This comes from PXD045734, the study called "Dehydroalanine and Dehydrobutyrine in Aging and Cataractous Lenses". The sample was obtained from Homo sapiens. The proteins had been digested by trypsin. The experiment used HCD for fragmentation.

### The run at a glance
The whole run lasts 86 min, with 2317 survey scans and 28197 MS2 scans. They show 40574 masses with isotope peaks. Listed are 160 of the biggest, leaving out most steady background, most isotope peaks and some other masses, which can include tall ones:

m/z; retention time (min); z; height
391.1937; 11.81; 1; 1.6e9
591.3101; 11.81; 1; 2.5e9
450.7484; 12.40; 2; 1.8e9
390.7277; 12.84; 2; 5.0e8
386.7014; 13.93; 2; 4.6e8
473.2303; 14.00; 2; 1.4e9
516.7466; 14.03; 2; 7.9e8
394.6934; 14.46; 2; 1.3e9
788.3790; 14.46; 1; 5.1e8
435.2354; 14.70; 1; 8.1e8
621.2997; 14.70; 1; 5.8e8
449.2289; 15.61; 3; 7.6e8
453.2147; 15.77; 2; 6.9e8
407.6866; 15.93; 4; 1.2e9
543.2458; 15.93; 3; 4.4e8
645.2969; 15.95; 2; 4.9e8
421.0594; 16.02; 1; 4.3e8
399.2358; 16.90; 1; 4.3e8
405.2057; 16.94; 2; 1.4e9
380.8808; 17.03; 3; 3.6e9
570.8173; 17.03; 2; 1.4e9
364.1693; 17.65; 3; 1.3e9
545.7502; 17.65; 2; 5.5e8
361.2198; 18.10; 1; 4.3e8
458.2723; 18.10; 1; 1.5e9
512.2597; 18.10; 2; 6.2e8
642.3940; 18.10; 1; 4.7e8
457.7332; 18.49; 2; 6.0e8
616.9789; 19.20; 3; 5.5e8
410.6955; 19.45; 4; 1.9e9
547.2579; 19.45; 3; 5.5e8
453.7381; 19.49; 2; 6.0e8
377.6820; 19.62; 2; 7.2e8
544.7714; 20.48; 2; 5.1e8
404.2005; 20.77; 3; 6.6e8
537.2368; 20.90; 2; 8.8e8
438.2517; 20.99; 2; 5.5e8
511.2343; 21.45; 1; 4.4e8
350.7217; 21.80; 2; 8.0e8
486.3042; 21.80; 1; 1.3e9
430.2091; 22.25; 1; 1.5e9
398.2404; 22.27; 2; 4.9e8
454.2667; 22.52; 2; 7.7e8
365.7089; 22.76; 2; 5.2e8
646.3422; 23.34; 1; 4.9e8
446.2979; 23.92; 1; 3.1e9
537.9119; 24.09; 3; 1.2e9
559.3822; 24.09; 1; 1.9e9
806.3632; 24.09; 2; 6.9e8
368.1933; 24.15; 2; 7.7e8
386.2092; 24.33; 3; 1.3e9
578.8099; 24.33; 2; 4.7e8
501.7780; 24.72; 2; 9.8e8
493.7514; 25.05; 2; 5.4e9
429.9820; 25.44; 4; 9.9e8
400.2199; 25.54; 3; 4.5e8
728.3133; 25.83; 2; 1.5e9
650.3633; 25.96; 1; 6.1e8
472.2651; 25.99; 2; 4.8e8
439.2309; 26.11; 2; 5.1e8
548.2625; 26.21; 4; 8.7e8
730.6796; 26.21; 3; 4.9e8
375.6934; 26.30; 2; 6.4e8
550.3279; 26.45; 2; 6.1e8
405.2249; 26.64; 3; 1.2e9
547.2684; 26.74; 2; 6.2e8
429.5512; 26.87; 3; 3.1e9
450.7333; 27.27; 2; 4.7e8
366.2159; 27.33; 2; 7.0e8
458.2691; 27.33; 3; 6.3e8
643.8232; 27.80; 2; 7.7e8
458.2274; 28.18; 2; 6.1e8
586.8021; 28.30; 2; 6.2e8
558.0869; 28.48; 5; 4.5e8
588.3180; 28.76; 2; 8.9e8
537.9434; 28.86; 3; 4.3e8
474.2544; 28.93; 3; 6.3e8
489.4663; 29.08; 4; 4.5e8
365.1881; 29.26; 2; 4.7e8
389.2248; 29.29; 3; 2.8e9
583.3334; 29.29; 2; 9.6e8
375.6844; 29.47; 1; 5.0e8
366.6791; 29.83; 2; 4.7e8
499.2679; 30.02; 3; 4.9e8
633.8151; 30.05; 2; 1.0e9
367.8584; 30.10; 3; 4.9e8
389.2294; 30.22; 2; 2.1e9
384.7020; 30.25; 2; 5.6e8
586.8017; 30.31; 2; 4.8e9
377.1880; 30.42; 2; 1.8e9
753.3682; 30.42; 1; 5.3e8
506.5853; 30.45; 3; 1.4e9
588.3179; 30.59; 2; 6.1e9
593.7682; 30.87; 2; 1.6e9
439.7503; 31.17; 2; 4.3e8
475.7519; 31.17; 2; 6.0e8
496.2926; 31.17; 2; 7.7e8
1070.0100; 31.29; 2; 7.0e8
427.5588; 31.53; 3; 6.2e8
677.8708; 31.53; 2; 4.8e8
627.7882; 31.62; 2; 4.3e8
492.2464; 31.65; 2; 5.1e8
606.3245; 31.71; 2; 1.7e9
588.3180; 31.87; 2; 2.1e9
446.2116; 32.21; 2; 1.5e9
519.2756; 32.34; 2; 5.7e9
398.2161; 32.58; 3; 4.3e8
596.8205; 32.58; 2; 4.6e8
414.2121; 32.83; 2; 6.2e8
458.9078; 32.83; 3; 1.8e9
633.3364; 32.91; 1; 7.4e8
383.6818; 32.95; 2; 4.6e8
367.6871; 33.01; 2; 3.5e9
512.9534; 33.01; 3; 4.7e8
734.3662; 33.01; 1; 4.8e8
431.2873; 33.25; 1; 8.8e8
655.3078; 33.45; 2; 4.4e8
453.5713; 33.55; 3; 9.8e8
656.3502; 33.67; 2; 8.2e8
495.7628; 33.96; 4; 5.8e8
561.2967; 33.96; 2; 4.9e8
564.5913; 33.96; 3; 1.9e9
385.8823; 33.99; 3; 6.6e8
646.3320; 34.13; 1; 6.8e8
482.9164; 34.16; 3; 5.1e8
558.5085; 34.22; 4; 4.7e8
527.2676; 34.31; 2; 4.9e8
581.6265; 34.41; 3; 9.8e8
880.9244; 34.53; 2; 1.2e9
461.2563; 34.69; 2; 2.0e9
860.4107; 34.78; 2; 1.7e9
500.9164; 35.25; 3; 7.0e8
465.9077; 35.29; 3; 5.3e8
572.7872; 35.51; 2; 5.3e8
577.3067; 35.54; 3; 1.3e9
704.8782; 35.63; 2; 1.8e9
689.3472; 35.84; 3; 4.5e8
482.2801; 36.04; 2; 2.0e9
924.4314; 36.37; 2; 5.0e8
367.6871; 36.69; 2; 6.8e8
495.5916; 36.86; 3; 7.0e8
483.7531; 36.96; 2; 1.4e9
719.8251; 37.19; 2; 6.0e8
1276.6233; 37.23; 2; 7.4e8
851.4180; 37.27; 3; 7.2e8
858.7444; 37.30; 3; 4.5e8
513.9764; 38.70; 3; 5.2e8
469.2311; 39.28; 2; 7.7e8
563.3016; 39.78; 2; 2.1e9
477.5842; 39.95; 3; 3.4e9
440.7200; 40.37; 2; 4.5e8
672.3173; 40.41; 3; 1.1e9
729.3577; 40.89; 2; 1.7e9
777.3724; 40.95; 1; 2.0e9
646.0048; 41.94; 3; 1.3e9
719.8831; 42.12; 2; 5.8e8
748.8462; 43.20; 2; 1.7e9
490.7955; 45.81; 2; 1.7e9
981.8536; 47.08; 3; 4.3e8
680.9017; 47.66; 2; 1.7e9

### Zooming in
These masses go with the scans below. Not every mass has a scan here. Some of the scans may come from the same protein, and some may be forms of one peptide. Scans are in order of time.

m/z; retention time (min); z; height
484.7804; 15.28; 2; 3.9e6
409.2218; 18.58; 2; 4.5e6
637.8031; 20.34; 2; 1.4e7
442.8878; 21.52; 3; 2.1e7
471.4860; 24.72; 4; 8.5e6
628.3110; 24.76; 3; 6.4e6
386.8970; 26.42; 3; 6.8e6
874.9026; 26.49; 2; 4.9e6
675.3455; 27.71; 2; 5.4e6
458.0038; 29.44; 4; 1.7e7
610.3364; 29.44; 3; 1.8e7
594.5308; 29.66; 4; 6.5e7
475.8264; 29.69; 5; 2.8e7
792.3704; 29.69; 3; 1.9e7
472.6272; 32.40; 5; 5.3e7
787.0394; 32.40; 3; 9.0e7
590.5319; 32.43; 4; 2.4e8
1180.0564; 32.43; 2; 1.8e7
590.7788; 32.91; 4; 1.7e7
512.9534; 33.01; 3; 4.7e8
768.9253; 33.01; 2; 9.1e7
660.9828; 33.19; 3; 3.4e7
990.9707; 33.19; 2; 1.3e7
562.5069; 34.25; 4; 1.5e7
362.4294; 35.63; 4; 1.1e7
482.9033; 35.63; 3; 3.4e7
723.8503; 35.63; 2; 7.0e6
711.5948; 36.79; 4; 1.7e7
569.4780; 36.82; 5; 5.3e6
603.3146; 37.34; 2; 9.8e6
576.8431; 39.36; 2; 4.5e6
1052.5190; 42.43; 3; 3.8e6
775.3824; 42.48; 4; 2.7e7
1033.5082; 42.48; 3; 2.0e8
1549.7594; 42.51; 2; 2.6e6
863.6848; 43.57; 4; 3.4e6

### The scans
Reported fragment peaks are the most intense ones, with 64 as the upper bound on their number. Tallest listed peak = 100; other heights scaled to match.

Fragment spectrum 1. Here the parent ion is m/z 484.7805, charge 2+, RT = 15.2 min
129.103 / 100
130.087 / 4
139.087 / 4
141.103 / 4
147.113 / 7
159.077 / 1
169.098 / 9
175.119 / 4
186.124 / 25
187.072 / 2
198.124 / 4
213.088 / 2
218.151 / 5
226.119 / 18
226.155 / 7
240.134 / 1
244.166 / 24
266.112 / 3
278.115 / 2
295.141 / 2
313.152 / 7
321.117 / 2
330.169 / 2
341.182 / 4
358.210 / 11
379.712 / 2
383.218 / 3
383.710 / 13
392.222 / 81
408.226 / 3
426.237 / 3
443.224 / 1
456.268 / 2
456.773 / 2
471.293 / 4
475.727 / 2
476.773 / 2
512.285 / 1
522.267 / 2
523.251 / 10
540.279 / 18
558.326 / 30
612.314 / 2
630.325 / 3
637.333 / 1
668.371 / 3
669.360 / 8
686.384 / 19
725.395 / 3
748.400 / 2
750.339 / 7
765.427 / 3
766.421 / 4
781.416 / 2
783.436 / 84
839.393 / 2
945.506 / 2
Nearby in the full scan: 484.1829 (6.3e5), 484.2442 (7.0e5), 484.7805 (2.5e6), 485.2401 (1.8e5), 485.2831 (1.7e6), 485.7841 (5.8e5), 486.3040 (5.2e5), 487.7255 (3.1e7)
Putative peptide: GKPQSLNPK
Confidence in the match: almost certain, 99%
From: Beta-crystallin B2 (CRYBB2, P43320)
Fragment matches: 129.103: y1-H2O; 130.087: y1-NH3; 147.113: y1; 169.098: b2-NH3; 186.124: b2; 198.124: PQ-CO internal; 226.119: PQ internal; 226.155: y2-H2O; 244.166: y2; 295.141: PQS-H2O internal; 313.152: PQS internal; 341.182: y3-NH3; 358.210: y3; 383.218: y7-H2O++; 383.710: y7-NH3++; 392.222: y7++; 426.237: PQSL internal; 443.224: QSLN internal; 456.268: y8++; 456.773: y8++ 13C; 471.293: y4; 540.279: PQSLN internal; 558.326: y5; 637.333: PQSLNP internal; 668.371: y6-H2O; 669.360: y6-NH3; 686.384: y6; 725.395: b7; 765.427: y7-H2O; 783.436: y7

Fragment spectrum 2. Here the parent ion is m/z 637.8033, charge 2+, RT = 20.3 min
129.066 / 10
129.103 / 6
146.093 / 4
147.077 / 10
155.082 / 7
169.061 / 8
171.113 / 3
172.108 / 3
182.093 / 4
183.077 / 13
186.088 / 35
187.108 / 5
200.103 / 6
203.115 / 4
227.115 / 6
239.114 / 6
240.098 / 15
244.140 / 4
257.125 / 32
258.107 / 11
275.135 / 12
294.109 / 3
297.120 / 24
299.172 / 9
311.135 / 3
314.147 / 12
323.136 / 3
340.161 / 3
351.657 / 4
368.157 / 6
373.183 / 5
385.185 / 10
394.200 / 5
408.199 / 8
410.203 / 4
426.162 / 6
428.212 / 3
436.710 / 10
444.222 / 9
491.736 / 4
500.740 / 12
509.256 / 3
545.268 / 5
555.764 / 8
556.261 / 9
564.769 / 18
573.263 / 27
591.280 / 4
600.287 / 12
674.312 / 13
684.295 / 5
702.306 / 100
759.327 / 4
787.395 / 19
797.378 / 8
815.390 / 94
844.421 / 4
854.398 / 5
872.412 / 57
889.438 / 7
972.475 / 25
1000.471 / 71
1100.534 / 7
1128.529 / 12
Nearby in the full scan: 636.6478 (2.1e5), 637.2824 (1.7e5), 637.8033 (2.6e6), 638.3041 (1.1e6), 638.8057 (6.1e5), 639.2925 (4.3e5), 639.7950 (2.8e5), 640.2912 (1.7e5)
Putative peptide: SREAEELGQQAG
Confidence in the match: almost certain, 99%
From: Gap junction alpha-8 protein (GJA8, P48165)
Fragment matches: 129.066: y2-H2O; 147.077: y2; 171.113: LG internal; 172.108: QA-CO internal; 186.088: GQ internal; 200.103: QA internal; 227.115: b2-NH3; 244.140: b2; 257.125: y3-H2O; 258.107: y3-NH3; 275.135: y3; 299.172: LGQ internal; 314.147: GQQ internal; 351.657: b6++; 373.183: b3; 385.185: y4-H2O; 408.199: b7++; 428.212: ELGQ internal; 436.710: b8++; 444.222: b4; 491.736: b9-H2O++; 500.740: b9++; 545.268: a5; 555.764: b10-H2O++; 556.261: b10-H2O++ 13C; 564.769: b10++; 573.263: b5; 591.280: b11-H2O++; 600.287: b11++; 674.312: a6; 684.295: b6-H2O; 702.306: b6; 787.395: a7; 797.378: b7-H2O; 815.390: b7; 844.421: a8; 854.398: b8-H2O; 872.412: b8; 972.475: a9; 1000.471: b9; 1100.534: a10; 1128.529: b10

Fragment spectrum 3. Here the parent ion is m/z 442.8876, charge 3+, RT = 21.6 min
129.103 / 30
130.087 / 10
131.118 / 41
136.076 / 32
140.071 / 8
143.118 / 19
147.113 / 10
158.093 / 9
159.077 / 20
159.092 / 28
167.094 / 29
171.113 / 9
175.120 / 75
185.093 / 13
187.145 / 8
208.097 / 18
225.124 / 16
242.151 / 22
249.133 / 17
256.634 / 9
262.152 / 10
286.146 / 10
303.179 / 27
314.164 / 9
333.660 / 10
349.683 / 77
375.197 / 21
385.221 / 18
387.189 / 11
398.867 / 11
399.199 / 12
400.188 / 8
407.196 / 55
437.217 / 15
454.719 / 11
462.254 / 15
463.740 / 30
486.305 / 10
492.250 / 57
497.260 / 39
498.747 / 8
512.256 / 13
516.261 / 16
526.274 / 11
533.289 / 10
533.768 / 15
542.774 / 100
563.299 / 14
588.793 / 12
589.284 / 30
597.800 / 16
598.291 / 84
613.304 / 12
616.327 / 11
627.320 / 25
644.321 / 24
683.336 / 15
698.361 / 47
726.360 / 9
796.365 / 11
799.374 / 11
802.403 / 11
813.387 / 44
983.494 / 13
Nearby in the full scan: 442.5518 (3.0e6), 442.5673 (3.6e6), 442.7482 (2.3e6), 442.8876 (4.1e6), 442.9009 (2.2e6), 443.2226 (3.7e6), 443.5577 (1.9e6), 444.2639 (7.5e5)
Putative peptide: IRDMQWH(cam)QR
Confidence in the match: highly likely, 90%
From: Beta-crystallin B2 (CRYBB2, P43320)
Fragment matches: 158.093: y1-NH3; 159.092: immonium W; 175.120: y1; 249.133: y3++; 303.179: y2; 333.660: y4-NH3++; 385.221: b3; 437.217: p-NH3+++; 497.260: y3; 516.261: b4; 616.327: a5; 644.321: b5; 683.336: y4

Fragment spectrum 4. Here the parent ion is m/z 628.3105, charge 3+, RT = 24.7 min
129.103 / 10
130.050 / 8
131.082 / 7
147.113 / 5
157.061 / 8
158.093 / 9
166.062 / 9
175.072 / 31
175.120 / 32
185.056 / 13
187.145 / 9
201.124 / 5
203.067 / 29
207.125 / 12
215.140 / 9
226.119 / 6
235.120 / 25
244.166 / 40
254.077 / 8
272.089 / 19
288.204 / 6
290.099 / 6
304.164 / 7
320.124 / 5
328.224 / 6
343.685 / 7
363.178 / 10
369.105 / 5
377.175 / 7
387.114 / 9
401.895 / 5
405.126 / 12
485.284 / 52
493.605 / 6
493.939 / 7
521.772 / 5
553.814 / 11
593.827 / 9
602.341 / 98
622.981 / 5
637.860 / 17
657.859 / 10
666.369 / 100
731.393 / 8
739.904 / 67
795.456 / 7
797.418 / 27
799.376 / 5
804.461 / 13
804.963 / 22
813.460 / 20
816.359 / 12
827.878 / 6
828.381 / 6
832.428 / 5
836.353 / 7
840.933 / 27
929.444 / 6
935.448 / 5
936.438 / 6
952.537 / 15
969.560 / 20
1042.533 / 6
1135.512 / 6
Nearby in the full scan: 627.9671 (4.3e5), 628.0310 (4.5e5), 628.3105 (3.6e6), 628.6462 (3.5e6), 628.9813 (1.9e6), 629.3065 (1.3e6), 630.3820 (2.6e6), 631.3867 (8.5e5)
Putative peptide: DSSDFGAPHPQVQSVRR
Confidence in the match: almost certain, 99%
From: Beta-crystallin B2 (CRYBB2, P43320)
Fragment matches: 158.093: y1-NH3; 175.072: a2; 175.120: y1; 185.056: b2-H2O; 203.067: b2; 207.125: PH-CO internal; 226.119: PQ internal; 235.120: PH internal; 272.089: b3-H2O; 290.099: b3; 320.124: DFG internal; 363.178: HPQ internal; 387.114: b4-H2O; 405.126: b4; 485.284: y8++; 553.814: y9++; 593.827: y10-NH3++; 602.341: y10++; 637.860: y11++; 657.859: y12-NH3++; 666.369: y12++; 731.393: y13-NH3++; 739.904: y13++; 797.418: y14++; 832.428: y15-NH3++; 840.933: y15++; 952.537: y8-NH3; 969.560: y8

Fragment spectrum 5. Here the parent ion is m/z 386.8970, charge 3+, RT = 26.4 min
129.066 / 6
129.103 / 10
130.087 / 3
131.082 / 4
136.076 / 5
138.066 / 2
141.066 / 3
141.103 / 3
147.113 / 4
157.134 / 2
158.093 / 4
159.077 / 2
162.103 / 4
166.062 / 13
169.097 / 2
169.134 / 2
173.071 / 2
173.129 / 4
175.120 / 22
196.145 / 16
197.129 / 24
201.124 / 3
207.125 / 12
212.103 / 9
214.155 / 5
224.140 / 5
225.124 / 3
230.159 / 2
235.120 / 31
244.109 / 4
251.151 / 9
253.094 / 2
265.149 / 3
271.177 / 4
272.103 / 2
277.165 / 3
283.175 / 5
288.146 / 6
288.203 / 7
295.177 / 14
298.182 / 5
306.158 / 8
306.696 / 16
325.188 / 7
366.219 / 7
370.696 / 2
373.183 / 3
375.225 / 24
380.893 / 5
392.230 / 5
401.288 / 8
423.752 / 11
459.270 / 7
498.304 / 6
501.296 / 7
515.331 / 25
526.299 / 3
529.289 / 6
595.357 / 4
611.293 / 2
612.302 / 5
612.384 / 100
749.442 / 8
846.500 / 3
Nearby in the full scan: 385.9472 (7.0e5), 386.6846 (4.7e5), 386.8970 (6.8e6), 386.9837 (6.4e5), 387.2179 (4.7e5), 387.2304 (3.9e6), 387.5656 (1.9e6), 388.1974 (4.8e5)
Putative peptide: QLAPHPNIIR
Confidence in the match: almost certain, 99%
From: Serine/threonine-protein kinase PINK1, mitochondrial (PINK1, Q9BXM7)
Fragment matches: 141.103: AP-CO internal; 158.093: y1-NH3; 169.097: AP internal; 175.120: y1; 207.125: PH-CO internal; 212.103: PN internal; 214.155: a2; 224.140: b2-H2O; 225.124: b2-NH3; 235.120: PH internal; 265.149: b5-H2O++; 271.177: y2-NH3; 288.203: y2; 295.177: b3-H2O; 298.182: y5-NH3++; 306.158: APH internal; 306.696: y5++; 325.188: PNI internal; 370.696: b7-H2O++; 375.225: y6++; 380.893: p-H2O+++; 392.230: b4-H2O; 401.288: y3; 423.752: y7++; 459.270: y8++; 498.304: y4-NH3; 515.331: y4; 529.289: b5-H2O; 595.357: y5-NH3; 612.384: y5; 749.442: y6; 846.500: y7

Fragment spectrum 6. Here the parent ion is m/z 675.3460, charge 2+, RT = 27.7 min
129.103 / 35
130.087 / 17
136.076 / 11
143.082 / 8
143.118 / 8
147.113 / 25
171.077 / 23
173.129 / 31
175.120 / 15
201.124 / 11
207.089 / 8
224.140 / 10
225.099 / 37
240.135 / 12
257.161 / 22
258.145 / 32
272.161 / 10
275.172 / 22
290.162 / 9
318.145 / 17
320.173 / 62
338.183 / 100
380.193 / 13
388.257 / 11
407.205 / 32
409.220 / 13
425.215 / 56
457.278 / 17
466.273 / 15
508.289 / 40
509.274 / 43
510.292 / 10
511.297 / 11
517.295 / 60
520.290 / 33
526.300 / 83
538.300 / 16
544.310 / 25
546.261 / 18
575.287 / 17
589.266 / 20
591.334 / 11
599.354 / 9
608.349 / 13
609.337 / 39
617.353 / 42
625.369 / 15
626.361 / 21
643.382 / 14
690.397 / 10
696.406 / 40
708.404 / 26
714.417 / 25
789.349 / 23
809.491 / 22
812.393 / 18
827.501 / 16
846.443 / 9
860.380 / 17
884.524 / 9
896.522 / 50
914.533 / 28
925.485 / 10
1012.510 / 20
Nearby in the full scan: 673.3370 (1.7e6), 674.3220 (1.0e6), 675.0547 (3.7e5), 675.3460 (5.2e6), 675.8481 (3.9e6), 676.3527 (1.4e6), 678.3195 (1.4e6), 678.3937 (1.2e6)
Putative peptide: SLHSIAVSS(ph)IQK
Confidence in the match: more likely than not, 80%
Not ruled out: SLHSIAVS(ph)SIQK, less likely, 20%
The peaks do not settle the modification site.
From: Gap junction alpha-8 protein (GJA8, P48165)
Fragment matches (best match): 129.103: y1-H2O; 130.087: y1-NH3; 147.113: y1; 173.129: a2; 201.124: b2; 207.089: HS-H2O internal; 225.099: HS internal; 257.161: y2-H2O; 258.145: y2-NH3; 272.161: SIA internal; 275.172: y2; 320.173: b3-H2O; 338.183: b3; 388.257: y3; 407.205: b4-H2O; 409.220: HSIA internal; 425.215: b4; 457.278: y4-H3PO4; 520.290: b5-H2O; 526.300: y10-H3PO4++; 538.300: b5; 544.310: y5-H3PO4; 575.287: y10++; 609.337: b6; 626.361: p-H3PO4++; 643.382: y6-H3PO4; 690.397: b7-H2O; 708.404: b7; 714.417: y7-H3PO4; 812.393: y7; 827.501: y8-H3PO4; 914.533: y9-H3PO4; 925.485: y8; 1012.510: y9

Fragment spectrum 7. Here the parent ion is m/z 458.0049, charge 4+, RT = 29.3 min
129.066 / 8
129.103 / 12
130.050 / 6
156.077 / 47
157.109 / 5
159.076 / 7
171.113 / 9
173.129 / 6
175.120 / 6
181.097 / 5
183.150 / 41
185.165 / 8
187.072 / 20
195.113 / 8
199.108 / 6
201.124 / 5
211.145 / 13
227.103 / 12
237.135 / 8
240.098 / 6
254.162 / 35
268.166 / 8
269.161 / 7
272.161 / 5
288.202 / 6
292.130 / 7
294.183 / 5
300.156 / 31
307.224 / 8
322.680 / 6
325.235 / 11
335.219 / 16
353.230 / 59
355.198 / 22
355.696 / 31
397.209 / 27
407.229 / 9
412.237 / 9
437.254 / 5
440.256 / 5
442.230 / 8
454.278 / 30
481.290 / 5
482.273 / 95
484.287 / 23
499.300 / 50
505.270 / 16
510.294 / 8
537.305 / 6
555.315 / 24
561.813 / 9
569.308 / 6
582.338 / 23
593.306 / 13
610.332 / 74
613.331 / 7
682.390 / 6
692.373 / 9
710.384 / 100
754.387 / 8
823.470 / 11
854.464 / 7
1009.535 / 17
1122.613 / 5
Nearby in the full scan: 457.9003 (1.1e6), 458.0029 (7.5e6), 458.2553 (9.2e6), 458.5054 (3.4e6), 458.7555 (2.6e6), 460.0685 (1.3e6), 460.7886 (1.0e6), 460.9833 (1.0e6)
Putative peptide: RPVEQPLGEIPEKSLH
Confidence in the match: almost certain, 99%
From: Gap junction alpha-8 protein (GJA8, P48165)
Fragment matches: 156.077: y1; 159.076: GE-CO internal; 171.113: LG internal; 173.129: SL-CO internal; 183.150: PL-CO internal; 187.072: GE internal; 199.108: PE-CO internal; 201.124: SL internal; 211.145: PL internal; 227.103: PE internal; 237.135: b2-NH3; 254.162: b2; 268.166: PLG internal; 269.161: y2; 300.156: LGE internal; 325.235: a3; 335.219: b3-H2O; 353.230: b3; 355.198: PEK internal; 355.696: y6++; 397.209: PLGE internal; 407.229: y11+++; 412.237: y7++; 442.230: PEKS internal; 454.278: a4; 482.273: b4; 484.287: y4; 505.270: y9++; 510.294: PLGEI internal; 555.315: PEKSL internal; 561.813: y10++; 582.338: a5; 593.306: b5-NH3; 610.332: b5; 613.331: y5; 692.373: y6-H2O; 710.384: y6; 823.470: y7; 1009.535: y9; 1122.613: y10

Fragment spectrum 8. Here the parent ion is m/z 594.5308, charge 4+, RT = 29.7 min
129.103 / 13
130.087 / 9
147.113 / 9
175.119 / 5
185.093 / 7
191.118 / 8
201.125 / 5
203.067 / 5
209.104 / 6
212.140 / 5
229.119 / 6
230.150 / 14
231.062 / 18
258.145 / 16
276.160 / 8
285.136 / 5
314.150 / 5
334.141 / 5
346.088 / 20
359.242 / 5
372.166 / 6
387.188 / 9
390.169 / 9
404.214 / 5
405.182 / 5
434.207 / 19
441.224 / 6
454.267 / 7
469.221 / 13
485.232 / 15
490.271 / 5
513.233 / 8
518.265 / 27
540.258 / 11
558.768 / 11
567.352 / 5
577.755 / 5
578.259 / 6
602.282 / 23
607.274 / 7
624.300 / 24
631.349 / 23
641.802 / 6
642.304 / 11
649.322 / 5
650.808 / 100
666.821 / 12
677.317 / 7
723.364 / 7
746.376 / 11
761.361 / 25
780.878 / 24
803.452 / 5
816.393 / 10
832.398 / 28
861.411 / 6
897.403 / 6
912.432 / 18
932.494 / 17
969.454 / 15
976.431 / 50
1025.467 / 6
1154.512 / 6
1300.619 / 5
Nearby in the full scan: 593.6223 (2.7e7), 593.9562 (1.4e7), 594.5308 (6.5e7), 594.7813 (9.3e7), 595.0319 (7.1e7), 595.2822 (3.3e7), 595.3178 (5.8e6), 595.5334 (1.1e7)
Putative peptide: KM(ox)EIIDDDVPSFHAHGYQEK
Confidence in the match: almost certain, 99%
From: Beta-crystallin B2 (CRYBB2, P43320)
Fragment matches: 129.103: y1-H2O; 130.087: y1-NH3; 147.113: y1; 185.093: PS internal; 201.125: ID-CO internal; 203.067: DD-CO internal; 209.104: HA internal; 212.140: b2-CH4SO; 229.119: ID internal; 231.062: DD internal; 258.145: y2-H2O; 276.160: y2; 285.136: FH internal; 346.088: DDD internal; 372.166: SFH internal; 387.188: y3-NH3; 390.169: M(ox)EI internal; 404.214: y3; 405.182: b3; 434.207: y11+++; 454.267: b4-CH4SO; 469.221: PSFH internal; 485.232: y8++; 490.271: a4; 518.265: b4; 540.258: PSFHA internal; 558.768: y9++; 567.352: b5-CH4SO; 602.282: y10++; 607.274: y5-NH3; 624.300: y5; 631.349: b5; 641.802: y11-H2O++; 650.808: y11++; 677.317: PSFHAH internal; 746.376: b6; 761.361: y6; 832.398: y7; 861.411: b7; 912.432: b8-CH4SO; 969.454: y8; 976.431: b8; 1300.619: y11

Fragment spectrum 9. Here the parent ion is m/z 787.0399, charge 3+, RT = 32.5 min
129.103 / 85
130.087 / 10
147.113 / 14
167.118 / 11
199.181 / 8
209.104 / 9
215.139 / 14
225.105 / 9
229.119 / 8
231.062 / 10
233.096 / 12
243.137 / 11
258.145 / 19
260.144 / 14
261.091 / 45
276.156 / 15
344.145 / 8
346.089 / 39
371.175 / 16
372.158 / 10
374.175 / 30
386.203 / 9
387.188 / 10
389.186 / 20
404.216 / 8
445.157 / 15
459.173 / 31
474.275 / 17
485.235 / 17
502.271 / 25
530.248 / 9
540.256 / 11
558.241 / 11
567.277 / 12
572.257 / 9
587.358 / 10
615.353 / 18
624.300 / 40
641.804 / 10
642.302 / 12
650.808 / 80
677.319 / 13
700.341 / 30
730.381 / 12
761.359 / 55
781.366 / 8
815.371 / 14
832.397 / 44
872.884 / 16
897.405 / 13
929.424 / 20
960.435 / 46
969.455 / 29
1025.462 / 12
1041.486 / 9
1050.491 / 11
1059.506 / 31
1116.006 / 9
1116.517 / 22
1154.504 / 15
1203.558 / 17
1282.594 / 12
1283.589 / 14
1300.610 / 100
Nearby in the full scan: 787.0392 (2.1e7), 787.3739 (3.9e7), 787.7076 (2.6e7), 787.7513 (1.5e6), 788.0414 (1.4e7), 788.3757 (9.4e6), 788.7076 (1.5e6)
Against scan 8, the neutral mass is about 16.00 Da lighter. The peaks in common include scan 8's y3, y5, y6, y7, y8, y8++, y11 and y11++. Moved by the same mass: that scan's b3 to 389.186, b4 to 502.271, b5 to 615.353, b6 to 730.381, b8 to 960.435.
Putative peptide: KMEIIDDDVPSFHAHGYQEK
Confidence in the match: almost certain, 99%
From: Beta-crystallin B2 (CRYBB2, P43320)
Fragment matches: 129.103: y1-H2O; 130.087: y1-NH3; 147.113: y1; 209.104: HA internal; 229.119: ID internal; 231.062: DD internal; 233.096: ME-CO internal; 258.145: y2-H2O; 260.144: b2; 261.091: ME internal; 276.156: y2; 344.145: IDD internal; 346.089: DDD internal; 371.175: b3-H2O; 372.158: b3-NH3; 374.175: MEI internal; 386.203: y3-H2O; 387.188: y3-NH3; 389.186: b3; 404.216: y3; 445.157: DDDV internal; 459.173: IDDD internal; 474.275: a4; 485.235: y8++; 502.271: b4; 540.256: PSFHA internal; 567.277: y4; 587.358: a5; 615.353: b5; 624.300: y5; 641.804: y11-H2O++; 642.302: y11-H2O++ 13C; 650.808: y11++; 677.319: PSFHAH internal; 700.341: y12++; 730.381: b6; 761.359: y6; 781.366: p-NH3+++; 815.371: y14++; 832.397: y7; 872.884: y15++; 929.424: y16++; 960.435: b8; 969.455: y8; 1041.486: b9-H2O; 1050.491: y18++; 1059.506: b9; 1116.006: y19++; 1116.517: y9; 1203.558: y10; 1282.594: y11-H2O; 1283.589: y11-NH3; 1300.610: y11

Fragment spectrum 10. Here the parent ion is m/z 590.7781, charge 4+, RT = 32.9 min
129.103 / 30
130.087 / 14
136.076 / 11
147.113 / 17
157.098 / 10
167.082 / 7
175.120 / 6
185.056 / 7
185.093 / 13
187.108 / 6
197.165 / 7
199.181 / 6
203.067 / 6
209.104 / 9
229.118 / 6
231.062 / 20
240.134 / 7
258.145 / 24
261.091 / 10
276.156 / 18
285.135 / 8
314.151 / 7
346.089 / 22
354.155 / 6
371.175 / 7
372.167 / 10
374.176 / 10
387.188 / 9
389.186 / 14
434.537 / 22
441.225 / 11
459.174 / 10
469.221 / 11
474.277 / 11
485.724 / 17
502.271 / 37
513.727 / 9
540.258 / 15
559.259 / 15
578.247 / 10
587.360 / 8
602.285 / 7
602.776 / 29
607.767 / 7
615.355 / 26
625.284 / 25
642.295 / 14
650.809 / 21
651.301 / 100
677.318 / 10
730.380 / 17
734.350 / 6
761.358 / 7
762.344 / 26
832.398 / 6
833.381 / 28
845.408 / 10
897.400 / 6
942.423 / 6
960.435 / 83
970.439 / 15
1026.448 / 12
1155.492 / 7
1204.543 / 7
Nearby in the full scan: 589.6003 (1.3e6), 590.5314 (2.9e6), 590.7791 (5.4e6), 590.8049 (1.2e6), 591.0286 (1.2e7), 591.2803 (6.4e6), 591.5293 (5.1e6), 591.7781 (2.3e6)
Relative to scan 9, this peptide measures about 0.99 Da heavier. Shared peaks include that scan's b3, b4, b5, b6, b8, y1 and y2. Shifted by that mass, divided by the ion's charge: scan 9's y5 to 625.284, y6 to 762.344, y7 to 833.381, y8 to 970.439, y8++ to 485.724.
Putative peptide: KMEIIDDDVPSFHAHGYQ(deam)EK
Confidence in the match: highly likely, 95%
From: Beta-crystallin B2 (CRYBB2, P43320)
Fragment matches: 129.103: y1-H2O; 130.087: y1-NH3; 136.076: immonium Y; 147.113: y1; 157.098: PS-CO internal; 167.082: PS-H2O internal; 185.093: PS internal; 203.067: DD-CO internal; 209.104: HA internal; 229.118: ID internal; 231.062: DD internal; 258.145: y2-H2O; 261.091: ME internal; 276.156: y2; 285.135: FH internal; 346.089: DDD internal; 354.155: SFH-H2O internal; 371.175: b3-H2O; 372.167: SFH internal; 374.176: MEI internal; 387.188: y3-H2O; 389.186: b3; 434.537: y11+++; 459.174: IDDD internal; 469.221: PSFH internal; 474.277: a4; 485.724: y8++; 502.271: b4; 540.258: PSFHA internal; 559.259: y9++; 587.360: a5; 602.776: y10++; 615.355: b5; 625.284: y5; 642.295: y11-H2O++; 651.301: y11++; 677.318: PSFHAH internal; 730.380: b6; 762.344: y6; 833.381: y7; 845.408: b7; 942.423: b8-H2O; 960.435: b8; 970.439: y8; 1204.543: y10

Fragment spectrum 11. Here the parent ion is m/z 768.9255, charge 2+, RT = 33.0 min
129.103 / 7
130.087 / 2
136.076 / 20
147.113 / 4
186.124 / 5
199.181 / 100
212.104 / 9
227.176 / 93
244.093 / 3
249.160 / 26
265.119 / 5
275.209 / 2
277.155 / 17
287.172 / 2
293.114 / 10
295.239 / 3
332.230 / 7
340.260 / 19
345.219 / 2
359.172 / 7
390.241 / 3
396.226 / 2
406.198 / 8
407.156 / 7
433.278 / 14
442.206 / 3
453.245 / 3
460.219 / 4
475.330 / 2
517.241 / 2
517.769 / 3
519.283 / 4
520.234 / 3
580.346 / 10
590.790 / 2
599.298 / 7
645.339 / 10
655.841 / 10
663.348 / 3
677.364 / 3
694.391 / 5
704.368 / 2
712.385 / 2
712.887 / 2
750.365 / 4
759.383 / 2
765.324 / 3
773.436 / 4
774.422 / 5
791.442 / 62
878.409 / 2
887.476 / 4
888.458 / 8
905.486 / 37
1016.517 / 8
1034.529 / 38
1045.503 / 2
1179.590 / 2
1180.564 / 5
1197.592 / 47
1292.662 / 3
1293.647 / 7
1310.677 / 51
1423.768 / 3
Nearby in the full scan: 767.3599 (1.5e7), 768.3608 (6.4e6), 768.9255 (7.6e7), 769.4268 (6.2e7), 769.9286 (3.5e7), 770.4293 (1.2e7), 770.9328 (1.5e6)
Putative peptide: IILYENPNFTGKK
Confidence in the match: almost certain, 99%
From: Beta-crystallin B2 (CRYBB2, P43320)
Fragment matches: 129.103: y1-H2O; 130.087: y1-NH3; 136.076: immonium Y; 147.113: y1; 186.124: GK internal; 199.181: a2; 212.104: NP internal; 227.176: b2; 244.093: EN internal; 249.160: LY-CO internal; 265.119: YE-CO internal; 275.209: y2; 277.155: LY internal; 287.172: TGK internal; 293.114: YE internal; 332.230: y3; 340.260: b3; 359.172: PNF internal; 390.241: ILY internal; 396.226: y7++; 406.198: LYE internal; 407.156: YEN internal; 433.278: y4; 453.245: y8++; 460.219: PNFT internal; 517.241: PNFTG internal; 517.769: y9++; 519.283: ILYE internal; 580.346: y5; 590.790: y10-NH3++; 599.298: y10++; 645.339: PNFTGK internal; 655.841: y11++; 677.364: y6-NH3; 694.391: y6; 712.385: y12++; 712.887: y12++ 13C; 773.436: y7-H2O; 774.422: y7-NH3; 791.442: y7; 887.476: y8-H2O; 888.458: y8-NH3; 905.486: y8; 1016.517: y9-H2O; 1034.529: y9; 1179.590: y10-H2O; 1180.564: y10-NH3; 1197.592: y10; 1292.662: y11-H2O; 1293.647: y11-NH3; 1310.677: y11; 1423.768: y12

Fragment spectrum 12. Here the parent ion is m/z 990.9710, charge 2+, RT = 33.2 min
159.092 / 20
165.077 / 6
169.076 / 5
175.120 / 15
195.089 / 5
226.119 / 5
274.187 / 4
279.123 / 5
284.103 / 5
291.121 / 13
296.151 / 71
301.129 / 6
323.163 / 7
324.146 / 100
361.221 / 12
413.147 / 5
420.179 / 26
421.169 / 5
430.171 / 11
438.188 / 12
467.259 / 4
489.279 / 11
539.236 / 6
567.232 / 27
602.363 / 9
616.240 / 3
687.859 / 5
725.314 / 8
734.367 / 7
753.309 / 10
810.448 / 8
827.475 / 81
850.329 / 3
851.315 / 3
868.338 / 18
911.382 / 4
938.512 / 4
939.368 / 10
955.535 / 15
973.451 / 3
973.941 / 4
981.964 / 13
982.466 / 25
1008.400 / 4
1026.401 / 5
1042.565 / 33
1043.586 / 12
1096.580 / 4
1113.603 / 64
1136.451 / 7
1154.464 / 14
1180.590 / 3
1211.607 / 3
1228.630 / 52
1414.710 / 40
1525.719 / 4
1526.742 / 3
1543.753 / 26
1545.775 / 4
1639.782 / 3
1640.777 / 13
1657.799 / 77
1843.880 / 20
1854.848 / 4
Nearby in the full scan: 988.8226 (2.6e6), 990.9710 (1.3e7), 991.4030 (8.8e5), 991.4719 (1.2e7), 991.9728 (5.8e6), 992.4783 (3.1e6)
Putative peptide: HWNEWDASQPQLQSVR
Confidence in the match: almost certain, 99%
From: Beta-crystallin B3 (CRYBB3, P26998)
Fragment matches: 159.092: immonium W; 175.120: y1; 226.119: QP internal; 274.187: y2; 296.151: a2; 301.129: WN internal; 324.146: b2; 361.221: y3; 420.179: b3-H2O; 430.171: WNE internal; 438.188: b3; 467.259: QPQL internal; 489.279: y4; 539.236: a4; 567.232: b4; 602.363: y5; 725.314: a5; 753.309: b5; 810.448: y7-NH3; 827.475: y7; 850.329: b6-H2O; 851.315: b6-NH3; 868.338: b6; 911.382: a7; 938.512: y8-NH3; 939.368: b7; 955.535: y8; 981.964: p-H2O++; 982.466: p-NH3++; 1008.400: b8-H2O; 1026.401: b8; 1042.565: y9; 1096.580: y10-NH3; 1113.603: y10; 1136.451: b9-H2O; 1154.464: b9; 1211.607: y11-NH3; 1228.630: y11; 1414.710: y12; 1543.753: y13; 1639.782: y14-H2O; 1640.777: y14-NH3; 1657.799: y14; 1843.880: y15

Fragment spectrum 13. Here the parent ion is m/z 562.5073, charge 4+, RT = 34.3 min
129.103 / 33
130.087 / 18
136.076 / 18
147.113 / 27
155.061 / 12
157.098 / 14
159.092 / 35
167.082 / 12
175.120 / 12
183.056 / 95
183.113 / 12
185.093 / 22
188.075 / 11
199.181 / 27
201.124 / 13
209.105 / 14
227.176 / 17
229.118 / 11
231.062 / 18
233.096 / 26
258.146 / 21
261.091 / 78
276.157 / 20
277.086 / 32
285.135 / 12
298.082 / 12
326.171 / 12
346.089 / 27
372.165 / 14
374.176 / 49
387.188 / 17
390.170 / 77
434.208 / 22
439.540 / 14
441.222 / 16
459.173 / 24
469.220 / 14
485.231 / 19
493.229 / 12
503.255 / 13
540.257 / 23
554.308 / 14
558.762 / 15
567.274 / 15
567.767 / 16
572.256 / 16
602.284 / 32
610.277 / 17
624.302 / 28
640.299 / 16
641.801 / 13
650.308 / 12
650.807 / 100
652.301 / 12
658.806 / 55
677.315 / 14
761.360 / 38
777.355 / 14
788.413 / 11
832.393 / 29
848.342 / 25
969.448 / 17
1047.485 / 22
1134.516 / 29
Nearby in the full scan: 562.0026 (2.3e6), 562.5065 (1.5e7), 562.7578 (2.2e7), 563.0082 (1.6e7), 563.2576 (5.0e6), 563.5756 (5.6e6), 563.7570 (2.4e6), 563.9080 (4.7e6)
Compared with scan 8, this peptide measures about 128.09 Da lighter. Shared peaks include scan 8's y6, y7, y8, y8++, y9++, y10++, y11++ and y11+++. Moved by the same mass: that scan's b3 to 277.086 (b2 here), b4 to 390.170 (b3 here), b5 to 503.255 (b4 here), b8 to 848.342 (b7 here).
Putative peptide: M(ox)EIIDDDVPSFHAHGYQEK
Confidence in the match: almost certain, 99%
From: Beta-crystallin B2 (CRYBB2, P43320)
Fragment matches: 129.103: y1-H2O; 130.087: y1-NH3; 136.076: immonium Y; 147.113: y1; 258.146: y2-H2O; 276.157: y2; 277.086: b2; 326.171: b3-CH4SO; 346.089: DDD internal; 372.165: b3-H2O; 387.188: y3-NH3; 390.170: b3; 434.208: y11+++; 459.173: IDDD internal; 469.220: PSFH internal; 485.231: y8++; 493.229: FHAH internal; 503.255: b4; 540.257: PSFHA internal; 558.762: y9++; 567.274: y4; 602.284: y10++; 624.302: y5; 641.801: y11-H2O++; 650.807: y11++; 677.315: PSFHAH internal; 761.360: y6; 832.393: y7; 848.342: b7; 969.448: y8

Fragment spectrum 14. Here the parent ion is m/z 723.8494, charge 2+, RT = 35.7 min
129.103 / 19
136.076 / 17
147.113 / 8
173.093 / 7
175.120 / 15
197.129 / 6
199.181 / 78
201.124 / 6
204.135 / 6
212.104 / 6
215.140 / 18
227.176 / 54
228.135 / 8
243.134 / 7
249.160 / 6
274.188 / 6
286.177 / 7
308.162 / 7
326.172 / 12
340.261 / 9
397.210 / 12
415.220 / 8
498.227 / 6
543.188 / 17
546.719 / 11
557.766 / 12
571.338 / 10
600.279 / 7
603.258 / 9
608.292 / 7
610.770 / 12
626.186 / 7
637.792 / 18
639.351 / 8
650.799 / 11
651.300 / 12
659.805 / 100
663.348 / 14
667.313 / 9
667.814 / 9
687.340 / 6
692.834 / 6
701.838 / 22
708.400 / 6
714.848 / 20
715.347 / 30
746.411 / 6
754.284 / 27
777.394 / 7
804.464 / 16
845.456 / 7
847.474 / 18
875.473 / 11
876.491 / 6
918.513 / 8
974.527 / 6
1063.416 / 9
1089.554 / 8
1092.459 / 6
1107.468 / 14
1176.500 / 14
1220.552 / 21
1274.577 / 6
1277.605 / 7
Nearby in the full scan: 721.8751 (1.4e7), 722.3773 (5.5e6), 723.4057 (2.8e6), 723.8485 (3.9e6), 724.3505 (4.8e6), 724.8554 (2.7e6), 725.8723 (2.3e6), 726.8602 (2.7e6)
Against scan 11, this peptide measures about 90.15 Da lighter. The peaks in common include that scan's b2, b3 and y1. Moved by the same mass, divided by the ion's charge: that scan's y11++ to 610.770 (y10++ here), y12++ to 667.313 (y11++ here).
Putative peptide: IILYENPNFTGK + a calcium ion in place of two protons (+37.947 Da) (site open)
Confidence in the match: highly likely, 90%
From: Beta-crystallin B2 (CRYBB2, P43320)
Fragment matches: 129.103: y1-H2O; 136.076: immonium Y; 147.113: y1; 199.181: a2; 204.135: y2; 227.176: b2; 340.261: b3; 610.770: y10++; 663.348: y6; 667.313: y11++; 667.814: y11++ 13C; 714.848: p-H2O++; 715.347: p-NH3++; 777.394: y7

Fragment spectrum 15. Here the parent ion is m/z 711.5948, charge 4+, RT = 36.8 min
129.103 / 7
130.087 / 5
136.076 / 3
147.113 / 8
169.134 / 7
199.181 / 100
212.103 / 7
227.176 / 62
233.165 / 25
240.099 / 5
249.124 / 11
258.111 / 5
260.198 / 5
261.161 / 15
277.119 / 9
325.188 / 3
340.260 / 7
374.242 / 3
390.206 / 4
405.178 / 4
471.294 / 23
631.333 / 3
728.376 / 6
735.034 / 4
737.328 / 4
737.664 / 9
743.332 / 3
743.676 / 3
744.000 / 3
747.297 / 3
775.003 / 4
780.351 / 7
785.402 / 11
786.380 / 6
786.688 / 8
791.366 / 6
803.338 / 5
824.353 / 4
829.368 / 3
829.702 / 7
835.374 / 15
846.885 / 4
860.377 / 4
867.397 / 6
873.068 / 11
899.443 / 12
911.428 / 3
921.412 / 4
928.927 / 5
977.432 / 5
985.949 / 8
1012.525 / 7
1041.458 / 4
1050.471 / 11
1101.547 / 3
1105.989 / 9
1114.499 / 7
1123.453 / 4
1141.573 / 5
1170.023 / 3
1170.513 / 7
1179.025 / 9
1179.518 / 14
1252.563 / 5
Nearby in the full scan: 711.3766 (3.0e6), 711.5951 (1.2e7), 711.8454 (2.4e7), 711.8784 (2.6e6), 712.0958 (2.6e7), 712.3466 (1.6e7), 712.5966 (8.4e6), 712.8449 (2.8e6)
Putative peptide: IIIFEQENFQGHSHELNGPC(cam)PNLK with a sodium ion in place of a proton (+21.982 Da) (unlocalised)
Confidence in the match: highly likely, 90%
From: Beta-crystallin B2 (CRYBB2, P43320)
Fragment matches: 129.103: y1-H2O; 130.087: y1-NH3; 147.113: y1; 199.181: a2; 212.103: PN internal; 227.176: b2; 233.165: IF-CO internal; 240.099: EQ-H2O internal; 249.124: FE-CO internal; 258.111: EQ internal; 260.198: y2; 261.161: IF internal; 277.119: FE internal; 325.188: PNL internal; 340.260: b3; 374.242: y3; 390.206: IFE internal; 405.178: FEQ internal; 471.294: y4; 728.376: y6; 743.332: y19+++; 785.402: y7; 791.366: y14++; 835.374: y21+++; 846.885: y15-NH3++; 873.068: y22+++; 899.443: y8; 928.927: y16++; 977.432: y17-NH3++; 985.949: y17++; 1012.525: y9; 1041.458: y18-H2O++; 1050.471: y18++; 1105.989: y19-NH3++; 1114.499: y19++; 1170.023: y20-H2O++; 1170.513: y20-NH3++; 1179.025: y20++; 1179.518: y20++ 13C; 1252.563: y21++

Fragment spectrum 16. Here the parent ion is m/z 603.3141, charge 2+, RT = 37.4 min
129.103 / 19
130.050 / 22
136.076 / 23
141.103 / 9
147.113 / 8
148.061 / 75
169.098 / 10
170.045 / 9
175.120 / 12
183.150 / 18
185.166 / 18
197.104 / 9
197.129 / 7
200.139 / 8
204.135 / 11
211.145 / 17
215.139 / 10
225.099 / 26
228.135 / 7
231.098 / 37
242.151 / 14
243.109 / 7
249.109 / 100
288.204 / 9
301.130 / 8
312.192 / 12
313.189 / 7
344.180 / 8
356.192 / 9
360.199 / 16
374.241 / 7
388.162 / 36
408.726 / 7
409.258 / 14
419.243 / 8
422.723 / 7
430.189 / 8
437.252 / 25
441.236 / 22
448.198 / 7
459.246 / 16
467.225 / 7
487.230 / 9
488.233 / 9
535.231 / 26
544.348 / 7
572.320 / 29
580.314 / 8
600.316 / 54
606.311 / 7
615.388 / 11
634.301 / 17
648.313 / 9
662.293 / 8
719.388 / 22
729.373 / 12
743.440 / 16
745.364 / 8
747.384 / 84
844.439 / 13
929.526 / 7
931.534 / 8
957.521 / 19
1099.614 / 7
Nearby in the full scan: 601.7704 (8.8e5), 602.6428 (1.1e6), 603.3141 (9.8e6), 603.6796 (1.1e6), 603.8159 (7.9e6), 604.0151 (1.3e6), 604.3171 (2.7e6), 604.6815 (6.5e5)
Putative peptide: IVSHYFPLTE
Confidence in the match: almost certain, 99%
From: Gap junction alpha-8 protein (GJA8, P48165)
Fragment matches: 130.050: y1-H2O; 136.076: immonium Y; 148.061: y1; 183.150: PL-CO internal; 185.166: a2; 197.104: SH-CO internal; 197.129: LT-H2O internal; 211.145: PL internal; 215.139: LT internal; 225.099: SH internal; 231.098: y2-H2O; 249.109: y2; 301.130: HY internal; 312.192: PLT internal; 344.180: y3-H2O; 388.162: SHY internal; 409.258: a4; 419.243: b4-H2O; 422.723: b7++; 437.252: b4; 441.236: y4-H2O; 448.198: HYF internal; 459.246: y4; 487.230: VSHY internal; 488.233: y8-H2O++; 535.231: SHYF internal; 572.320: a5; 600.316: b5; 606.311: y5; 719.388: a6; 729.373: b6-H2O; 747.384: b6; 844.439: b7; 929.526: a8; 957.521: b8

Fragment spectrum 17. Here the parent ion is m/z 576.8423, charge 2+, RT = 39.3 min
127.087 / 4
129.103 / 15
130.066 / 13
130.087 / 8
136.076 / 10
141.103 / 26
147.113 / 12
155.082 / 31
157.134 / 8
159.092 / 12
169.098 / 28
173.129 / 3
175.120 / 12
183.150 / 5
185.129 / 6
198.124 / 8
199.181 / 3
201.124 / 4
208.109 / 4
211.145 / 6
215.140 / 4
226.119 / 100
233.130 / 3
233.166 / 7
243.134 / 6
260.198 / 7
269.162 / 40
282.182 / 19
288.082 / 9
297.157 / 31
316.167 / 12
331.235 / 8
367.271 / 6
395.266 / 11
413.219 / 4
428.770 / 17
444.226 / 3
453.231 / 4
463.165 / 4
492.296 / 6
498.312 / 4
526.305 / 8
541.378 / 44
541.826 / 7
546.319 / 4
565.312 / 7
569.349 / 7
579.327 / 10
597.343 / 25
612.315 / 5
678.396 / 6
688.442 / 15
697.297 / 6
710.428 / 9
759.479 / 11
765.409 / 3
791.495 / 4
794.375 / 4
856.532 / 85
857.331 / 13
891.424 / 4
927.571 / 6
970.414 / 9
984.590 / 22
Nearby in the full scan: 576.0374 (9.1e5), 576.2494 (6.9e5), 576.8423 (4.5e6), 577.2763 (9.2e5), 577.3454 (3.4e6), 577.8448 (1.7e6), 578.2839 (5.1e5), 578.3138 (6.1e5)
Putative peptide: APGAPAFPLAIK
Confidence in the match: almost certain, 99%
From: Serine/threonine-protein kinase PINK1, mitochondrial (PINK1, Q9BXM7)
Fragment matches: 127.087: PG-CO internal; 129.103: y1-H2O; 130.087: y1-NH3; 141.103: a2; 147.113: y1; 155.082: PG internal; 157.134: LA-CO internal; 169.098: b2; 183.150: PL-CO internal; 185.129: LA internal; 198.124: a3; 208.109: b3-H2O; 211.145: PL internal; 226.119: b3; 260.198: y2; 269.162: a4; 282.182: PLA internal; 297.157: b4; 316.167: PAF internal; 331.235: y3; 395.266: PLAI internal; 413.219: PAFP internal; 428.770: y8++; 526.305: PAFPL internal; 541.378: y5; 597.343: PAFPLA internal; 612.315: b7; 688.442: y6; 759.479: y7; 856.532: y8; 927.571: y9; 984.590: y10

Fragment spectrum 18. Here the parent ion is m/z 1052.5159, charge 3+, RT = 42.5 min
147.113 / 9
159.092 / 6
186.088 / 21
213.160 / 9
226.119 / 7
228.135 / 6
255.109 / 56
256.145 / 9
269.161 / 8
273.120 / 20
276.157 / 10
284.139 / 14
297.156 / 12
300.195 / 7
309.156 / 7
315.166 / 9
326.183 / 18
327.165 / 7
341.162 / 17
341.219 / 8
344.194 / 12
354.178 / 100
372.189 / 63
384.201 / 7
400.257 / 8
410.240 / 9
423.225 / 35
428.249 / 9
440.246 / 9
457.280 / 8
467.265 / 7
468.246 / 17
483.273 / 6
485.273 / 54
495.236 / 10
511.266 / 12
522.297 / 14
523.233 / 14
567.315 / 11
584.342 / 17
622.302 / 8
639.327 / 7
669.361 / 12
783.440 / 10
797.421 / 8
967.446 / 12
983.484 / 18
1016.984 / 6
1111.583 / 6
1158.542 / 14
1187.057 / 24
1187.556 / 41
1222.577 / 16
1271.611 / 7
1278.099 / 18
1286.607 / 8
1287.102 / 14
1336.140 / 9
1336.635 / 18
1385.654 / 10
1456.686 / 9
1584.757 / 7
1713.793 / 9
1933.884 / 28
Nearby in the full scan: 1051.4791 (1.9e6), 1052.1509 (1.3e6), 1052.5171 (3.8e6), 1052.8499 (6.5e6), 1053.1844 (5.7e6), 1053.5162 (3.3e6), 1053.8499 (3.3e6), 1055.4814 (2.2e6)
Putative peptide: (cam)-AGSVLVQAGPWVGYEQANC(cam)KGEQFVFEK
Confidence in the match: more likely than not, 70%
From: Beta-crystallin B2 (CRYBB2, P43320), if the peptide is right
Fragment matches: 147.113: y1; 159.092: immonium W; 186.088: b2; 213.160: VL internal; 226.119: AGP internal; 228.135: VQ internal; 255.109: b3-H2O; 256.145: PW-CO internal; 273.120: b3; 276.157: y2; 284.139: PW internal; 297.156: KGE-H2O internal; 300.195: SVL internal; 315.166: KGE internal; 326.183: y5-H2O++; 341.162: GPW internal; 341.219: LVQ internal; 344.194: a4; 354.178: b4-H2O; 372.189: b4; 423.225: y3; 457.280: a5; 467.265: b5-H2O; 485.273: b5; 522.297: y4; 584.342: b6; 669.361: y5; 783.440: b8; 797.421: y6; 967.446: y16++; 983.484: y8; 1016.984: y17++; 1111.583: y9; 1158.542: y19++; 1187.057: y20++; 1187.556: y20++ 13C; 1222.577: y21++; 1271.611: y10; 1278.099: y22-NH3++; 1286.607: y22++; 1287.102: y22++ 13C; 1336.140: y23++; 1336.635: y23++ 13C; 1385.654: y11; 1456.686: y12; 1584.757: y13; 1713.793: y14; 1933.884: y16

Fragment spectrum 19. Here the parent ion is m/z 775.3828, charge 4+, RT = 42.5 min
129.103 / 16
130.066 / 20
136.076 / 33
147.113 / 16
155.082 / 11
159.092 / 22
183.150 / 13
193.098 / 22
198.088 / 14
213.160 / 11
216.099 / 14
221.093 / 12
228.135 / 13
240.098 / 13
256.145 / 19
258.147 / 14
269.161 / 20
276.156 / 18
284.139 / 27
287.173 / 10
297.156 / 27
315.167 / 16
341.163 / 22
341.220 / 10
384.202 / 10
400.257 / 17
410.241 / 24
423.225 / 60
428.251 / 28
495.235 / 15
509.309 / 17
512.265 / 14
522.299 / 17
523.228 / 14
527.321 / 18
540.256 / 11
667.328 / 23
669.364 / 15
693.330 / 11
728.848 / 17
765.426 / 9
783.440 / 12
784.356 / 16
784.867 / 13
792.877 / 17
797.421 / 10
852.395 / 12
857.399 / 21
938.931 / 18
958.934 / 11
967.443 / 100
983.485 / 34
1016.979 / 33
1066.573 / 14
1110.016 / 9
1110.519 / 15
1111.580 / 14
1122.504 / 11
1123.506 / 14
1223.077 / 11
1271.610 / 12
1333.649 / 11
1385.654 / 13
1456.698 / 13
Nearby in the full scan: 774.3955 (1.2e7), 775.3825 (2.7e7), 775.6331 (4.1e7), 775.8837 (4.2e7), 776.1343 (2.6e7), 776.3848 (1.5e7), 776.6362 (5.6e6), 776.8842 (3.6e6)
Putative peptide: AGSVLVQAGPWVGYEQANC(cam)KGEQFVFEK
Confidence in the match: almost certain, 99%
From: Beta-crystallin B2 (CRYBB2, P43320)
Fragment matches: 129.103: y1-H2O; 136.076: immonium Y; 147.113: y1; 155.082: GP internal; 159.092: immonium W; 193.098: GY-CO internal; 198.088: b3-H2O; 213.160: VL internal; 216.099: b3; 221.093: GY internal; 228.135: VQ internal; 256.145: PW-CO internal; 258.147: y2-H2O; 276.156: y2; 284.139: PW internal; 287.173: a4; 297.156: b4-H2O; 315.167: b4; 341.163: GPW internal; 341.220: LVQ internal; 400.257: a5; 410.241: b5-H2O; 423.225: y3; 428.251: b5; 509.309: b6-H2O; 522.299: y4; 527.321: b6; 669.364: y5; 693.330: y11++; 728.848: y12++; 765.426: b9-H2O; 783.440: b9; 792.877: y13++; 797.421: y6; 857.399: y14++; 938.931: y15++; 958.934: y16-NH3++; 967.443: y16++; 983.485: y8; 1016.979: y17++; 1066.573: b11; 1110.016: y18++; 1110.519: y18++ 13C; 1111.580: y9; 1271.610: y10; 1385.654: y11; 1456.698: y12

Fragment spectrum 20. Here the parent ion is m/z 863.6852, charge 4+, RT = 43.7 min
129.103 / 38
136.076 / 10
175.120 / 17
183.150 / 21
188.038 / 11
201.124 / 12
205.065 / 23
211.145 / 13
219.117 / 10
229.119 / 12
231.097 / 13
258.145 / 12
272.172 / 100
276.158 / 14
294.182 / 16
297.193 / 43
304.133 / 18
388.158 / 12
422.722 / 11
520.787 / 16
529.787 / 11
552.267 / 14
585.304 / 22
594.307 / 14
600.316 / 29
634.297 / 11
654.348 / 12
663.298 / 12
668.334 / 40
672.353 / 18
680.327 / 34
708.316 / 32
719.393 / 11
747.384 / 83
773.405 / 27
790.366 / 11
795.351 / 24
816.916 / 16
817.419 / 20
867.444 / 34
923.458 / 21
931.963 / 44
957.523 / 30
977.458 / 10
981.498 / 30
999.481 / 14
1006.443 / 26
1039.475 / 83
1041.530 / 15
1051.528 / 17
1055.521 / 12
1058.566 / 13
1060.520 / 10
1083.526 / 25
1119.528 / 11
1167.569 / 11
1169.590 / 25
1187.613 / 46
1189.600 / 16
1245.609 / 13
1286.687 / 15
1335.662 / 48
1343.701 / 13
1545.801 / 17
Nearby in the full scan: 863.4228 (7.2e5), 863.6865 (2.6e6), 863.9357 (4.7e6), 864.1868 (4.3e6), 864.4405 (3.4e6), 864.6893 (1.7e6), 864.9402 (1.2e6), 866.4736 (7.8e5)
Relative to scan 16, the neutral mass is about 2246.10 Da heavier. The peaks in common include scan 16's b5, b6, b7++ and b8.
Putative peptide: IVSHYFPLTEVGM(ox)VETSPLPAKPFN(deam)QFEEK
Confidence in the match: highly likely, 95%
From: Gap junction alpha-8 protein (GJA8, P48165)
Fragment matches: 129.103: y1-H2O; 136.076: immonium Y; 183.150: PL-CO internal; 201.124: EV-CO internal; 205.065: GM(ox) internal; 211.145: PL internal; 229.119: EV internal; 231.097: TE internal; 258.145: y2-H2O; 276.158: y2; 297.193: PAK internal; 304.133: VGM(ox) internal; 422.722: b7++; 520.787: b9-H2O++; 529.787: b9++; 552.267: y4; 585.304: b10-H2O++; 594.307: b10++; 600.316: b5; 663.298: y5-NH3; 668.334: y11++; 672.353: b12++; 680.327: y5; 719.393: a6; 747.384: b6; 773.405: y13++; 795.351: y6; 816.916: y14++; 817.419: y14++ 13C; 867.444: y15++; 923.458: y16-NH3++; 931.963: y16++; 957.523: b8; 981.498: y17++; 1039.475: y8; 1051.528: y19-CH4SO++; 1058.566: b9; 1083.526: y19++; 1167.569: y9; 1169.590: b10-H2O; 1187.613: b10; 1286.687: b11; 1335.662: y11; 1343.701: b12; 1545.801: y13

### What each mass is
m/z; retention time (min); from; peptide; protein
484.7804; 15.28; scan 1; GKPQSLNPK; CRYBB2
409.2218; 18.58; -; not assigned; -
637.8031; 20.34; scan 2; SREAEELGQQAG; GJA8
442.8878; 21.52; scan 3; IRDMQWH(cam)QR; CRYBB2
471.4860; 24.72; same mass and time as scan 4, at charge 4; DSSDFGAPHPQVQSVRR; CRYBB2
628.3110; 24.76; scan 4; DSSDFGAPHPQVQSVRR; CRYBB2
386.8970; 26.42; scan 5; QLAPHPNIIR; PINK1
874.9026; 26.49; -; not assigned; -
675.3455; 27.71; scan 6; SLHSIAVSS(ph)IQK (site uncertain); GJA8
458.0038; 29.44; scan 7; RPVEQPLGEIPEKSLH; GJA8
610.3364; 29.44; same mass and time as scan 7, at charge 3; RPVEQPLGEIPEKSLH; GJA8
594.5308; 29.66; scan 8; KM(ox)EIIDDDVPSFHAHGYQEK; CRYBB2
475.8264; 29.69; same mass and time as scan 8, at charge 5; KM(ox)EIIDDDVPSFHAHGYQEK; CRYBB2
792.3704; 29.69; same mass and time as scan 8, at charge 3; KM(ox)EIIDDDVPSFHAHGYQEK; CRYBB2
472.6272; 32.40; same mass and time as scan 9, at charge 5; KMEIIDDDVPSFHAHGYQEK; CRYBB2
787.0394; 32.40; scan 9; KMEIIDDDVPSFHAHGYQEK; CRYBB2
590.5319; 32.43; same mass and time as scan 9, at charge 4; KMEIIDDDVPSFHAHGYQEK; CRYBB2
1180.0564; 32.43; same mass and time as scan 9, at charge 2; KMEIIDDDVPSFHAHGYQEK; CRYBB2
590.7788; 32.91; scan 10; KMEIIDDDVPSFHAHGYQ(deam)EK; CRYBB2
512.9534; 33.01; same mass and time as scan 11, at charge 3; IILYENPNFTGKK; CRYBB2
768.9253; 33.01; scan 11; IILYENPNFTGKK; CRYBB2
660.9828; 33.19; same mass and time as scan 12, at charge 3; HWNEWDASQPQLQSVR; CRYBB3
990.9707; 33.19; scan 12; HWNEWDASQPQLQSVR; CRYBB3
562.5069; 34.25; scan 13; M(ox)EIIDDDVPSFHAHGYQEK; CRYBB2
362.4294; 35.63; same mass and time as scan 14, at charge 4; IILYENPNFTGK with a calcium ion in place of two protons (+37.947 Da); the site is not settled; CRYBB2
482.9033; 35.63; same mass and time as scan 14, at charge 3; IILYENPNFTGK and a calcium ion in place of two protons (+37.947 Da), position not fixed by the fragments; CRYBB2
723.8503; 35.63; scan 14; IILYENPNFTGK, carrying a calcium ion in place of two protons (+37.947 Da) at an undetermined site; CRYBB2
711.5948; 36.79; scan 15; IIIFEQENFQGHSHELNGPC(cam)PNLK plus a sodium ion in place of a proton (+21.982 Da), site not determined; CRYBB2
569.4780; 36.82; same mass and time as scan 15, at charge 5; IIIFEQENFQGHSHELNGPC(cam)PNLK and a sodium ion in place of a proton (+21.982 Da), position not fixed by the fragments; CRYBB2
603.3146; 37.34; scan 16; IVSHYFPLTE; GJA8
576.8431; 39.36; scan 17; APGAPAFPLAIK; PINK1
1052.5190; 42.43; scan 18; (cam)-AGSVLVQAGPWVGYEQANC(cam)KGEQFVFEK (uncertain); CRYBB2, if the peptide is right
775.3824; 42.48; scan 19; AGSVLVQAGPWVGYEQANC(cam)KGEQFVFEK; CRYBB2
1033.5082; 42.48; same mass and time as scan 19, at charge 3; AGSVLVQAGPWVGYEQANC(cam)KGEQFVFEK; CRYBB2
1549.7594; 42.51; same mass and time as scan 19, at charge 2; AGSVLVQAGPWVGYEQANC(cam)KGEQFVFEK; CRYBB2
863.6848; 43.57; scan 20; IVSHYFPLTEVGM(ox)VETSPLPAKPFN(deam)QFEEK; GJA8

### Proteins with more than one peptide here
- Scans 1, 3, 4, 8, 9, 10, 11, 13, 14, 15 and 19: 9 peptides of Beta-crystallin B2 (CRYBB2, P43320). These scans cover residues 10-42, 49-76, 109-140 and 173-198 of its 205 residues. Scan 18 may belong here too.
- Scans 2, 6, 7, 16 and 20: 5 peptides of Gap junction alpha-8 protein (GJA8, P48165). These scans cover residues 108-119, 238-262 and 274-303 of its 433 residues.
- Scans 5 and 17: 2 peptides of Serine/threonine-protein kinase PINK1, mitochondrial (PINK1, Q9BXM7). These scans cover residues 208-219 and 267-276 of its 581 residues.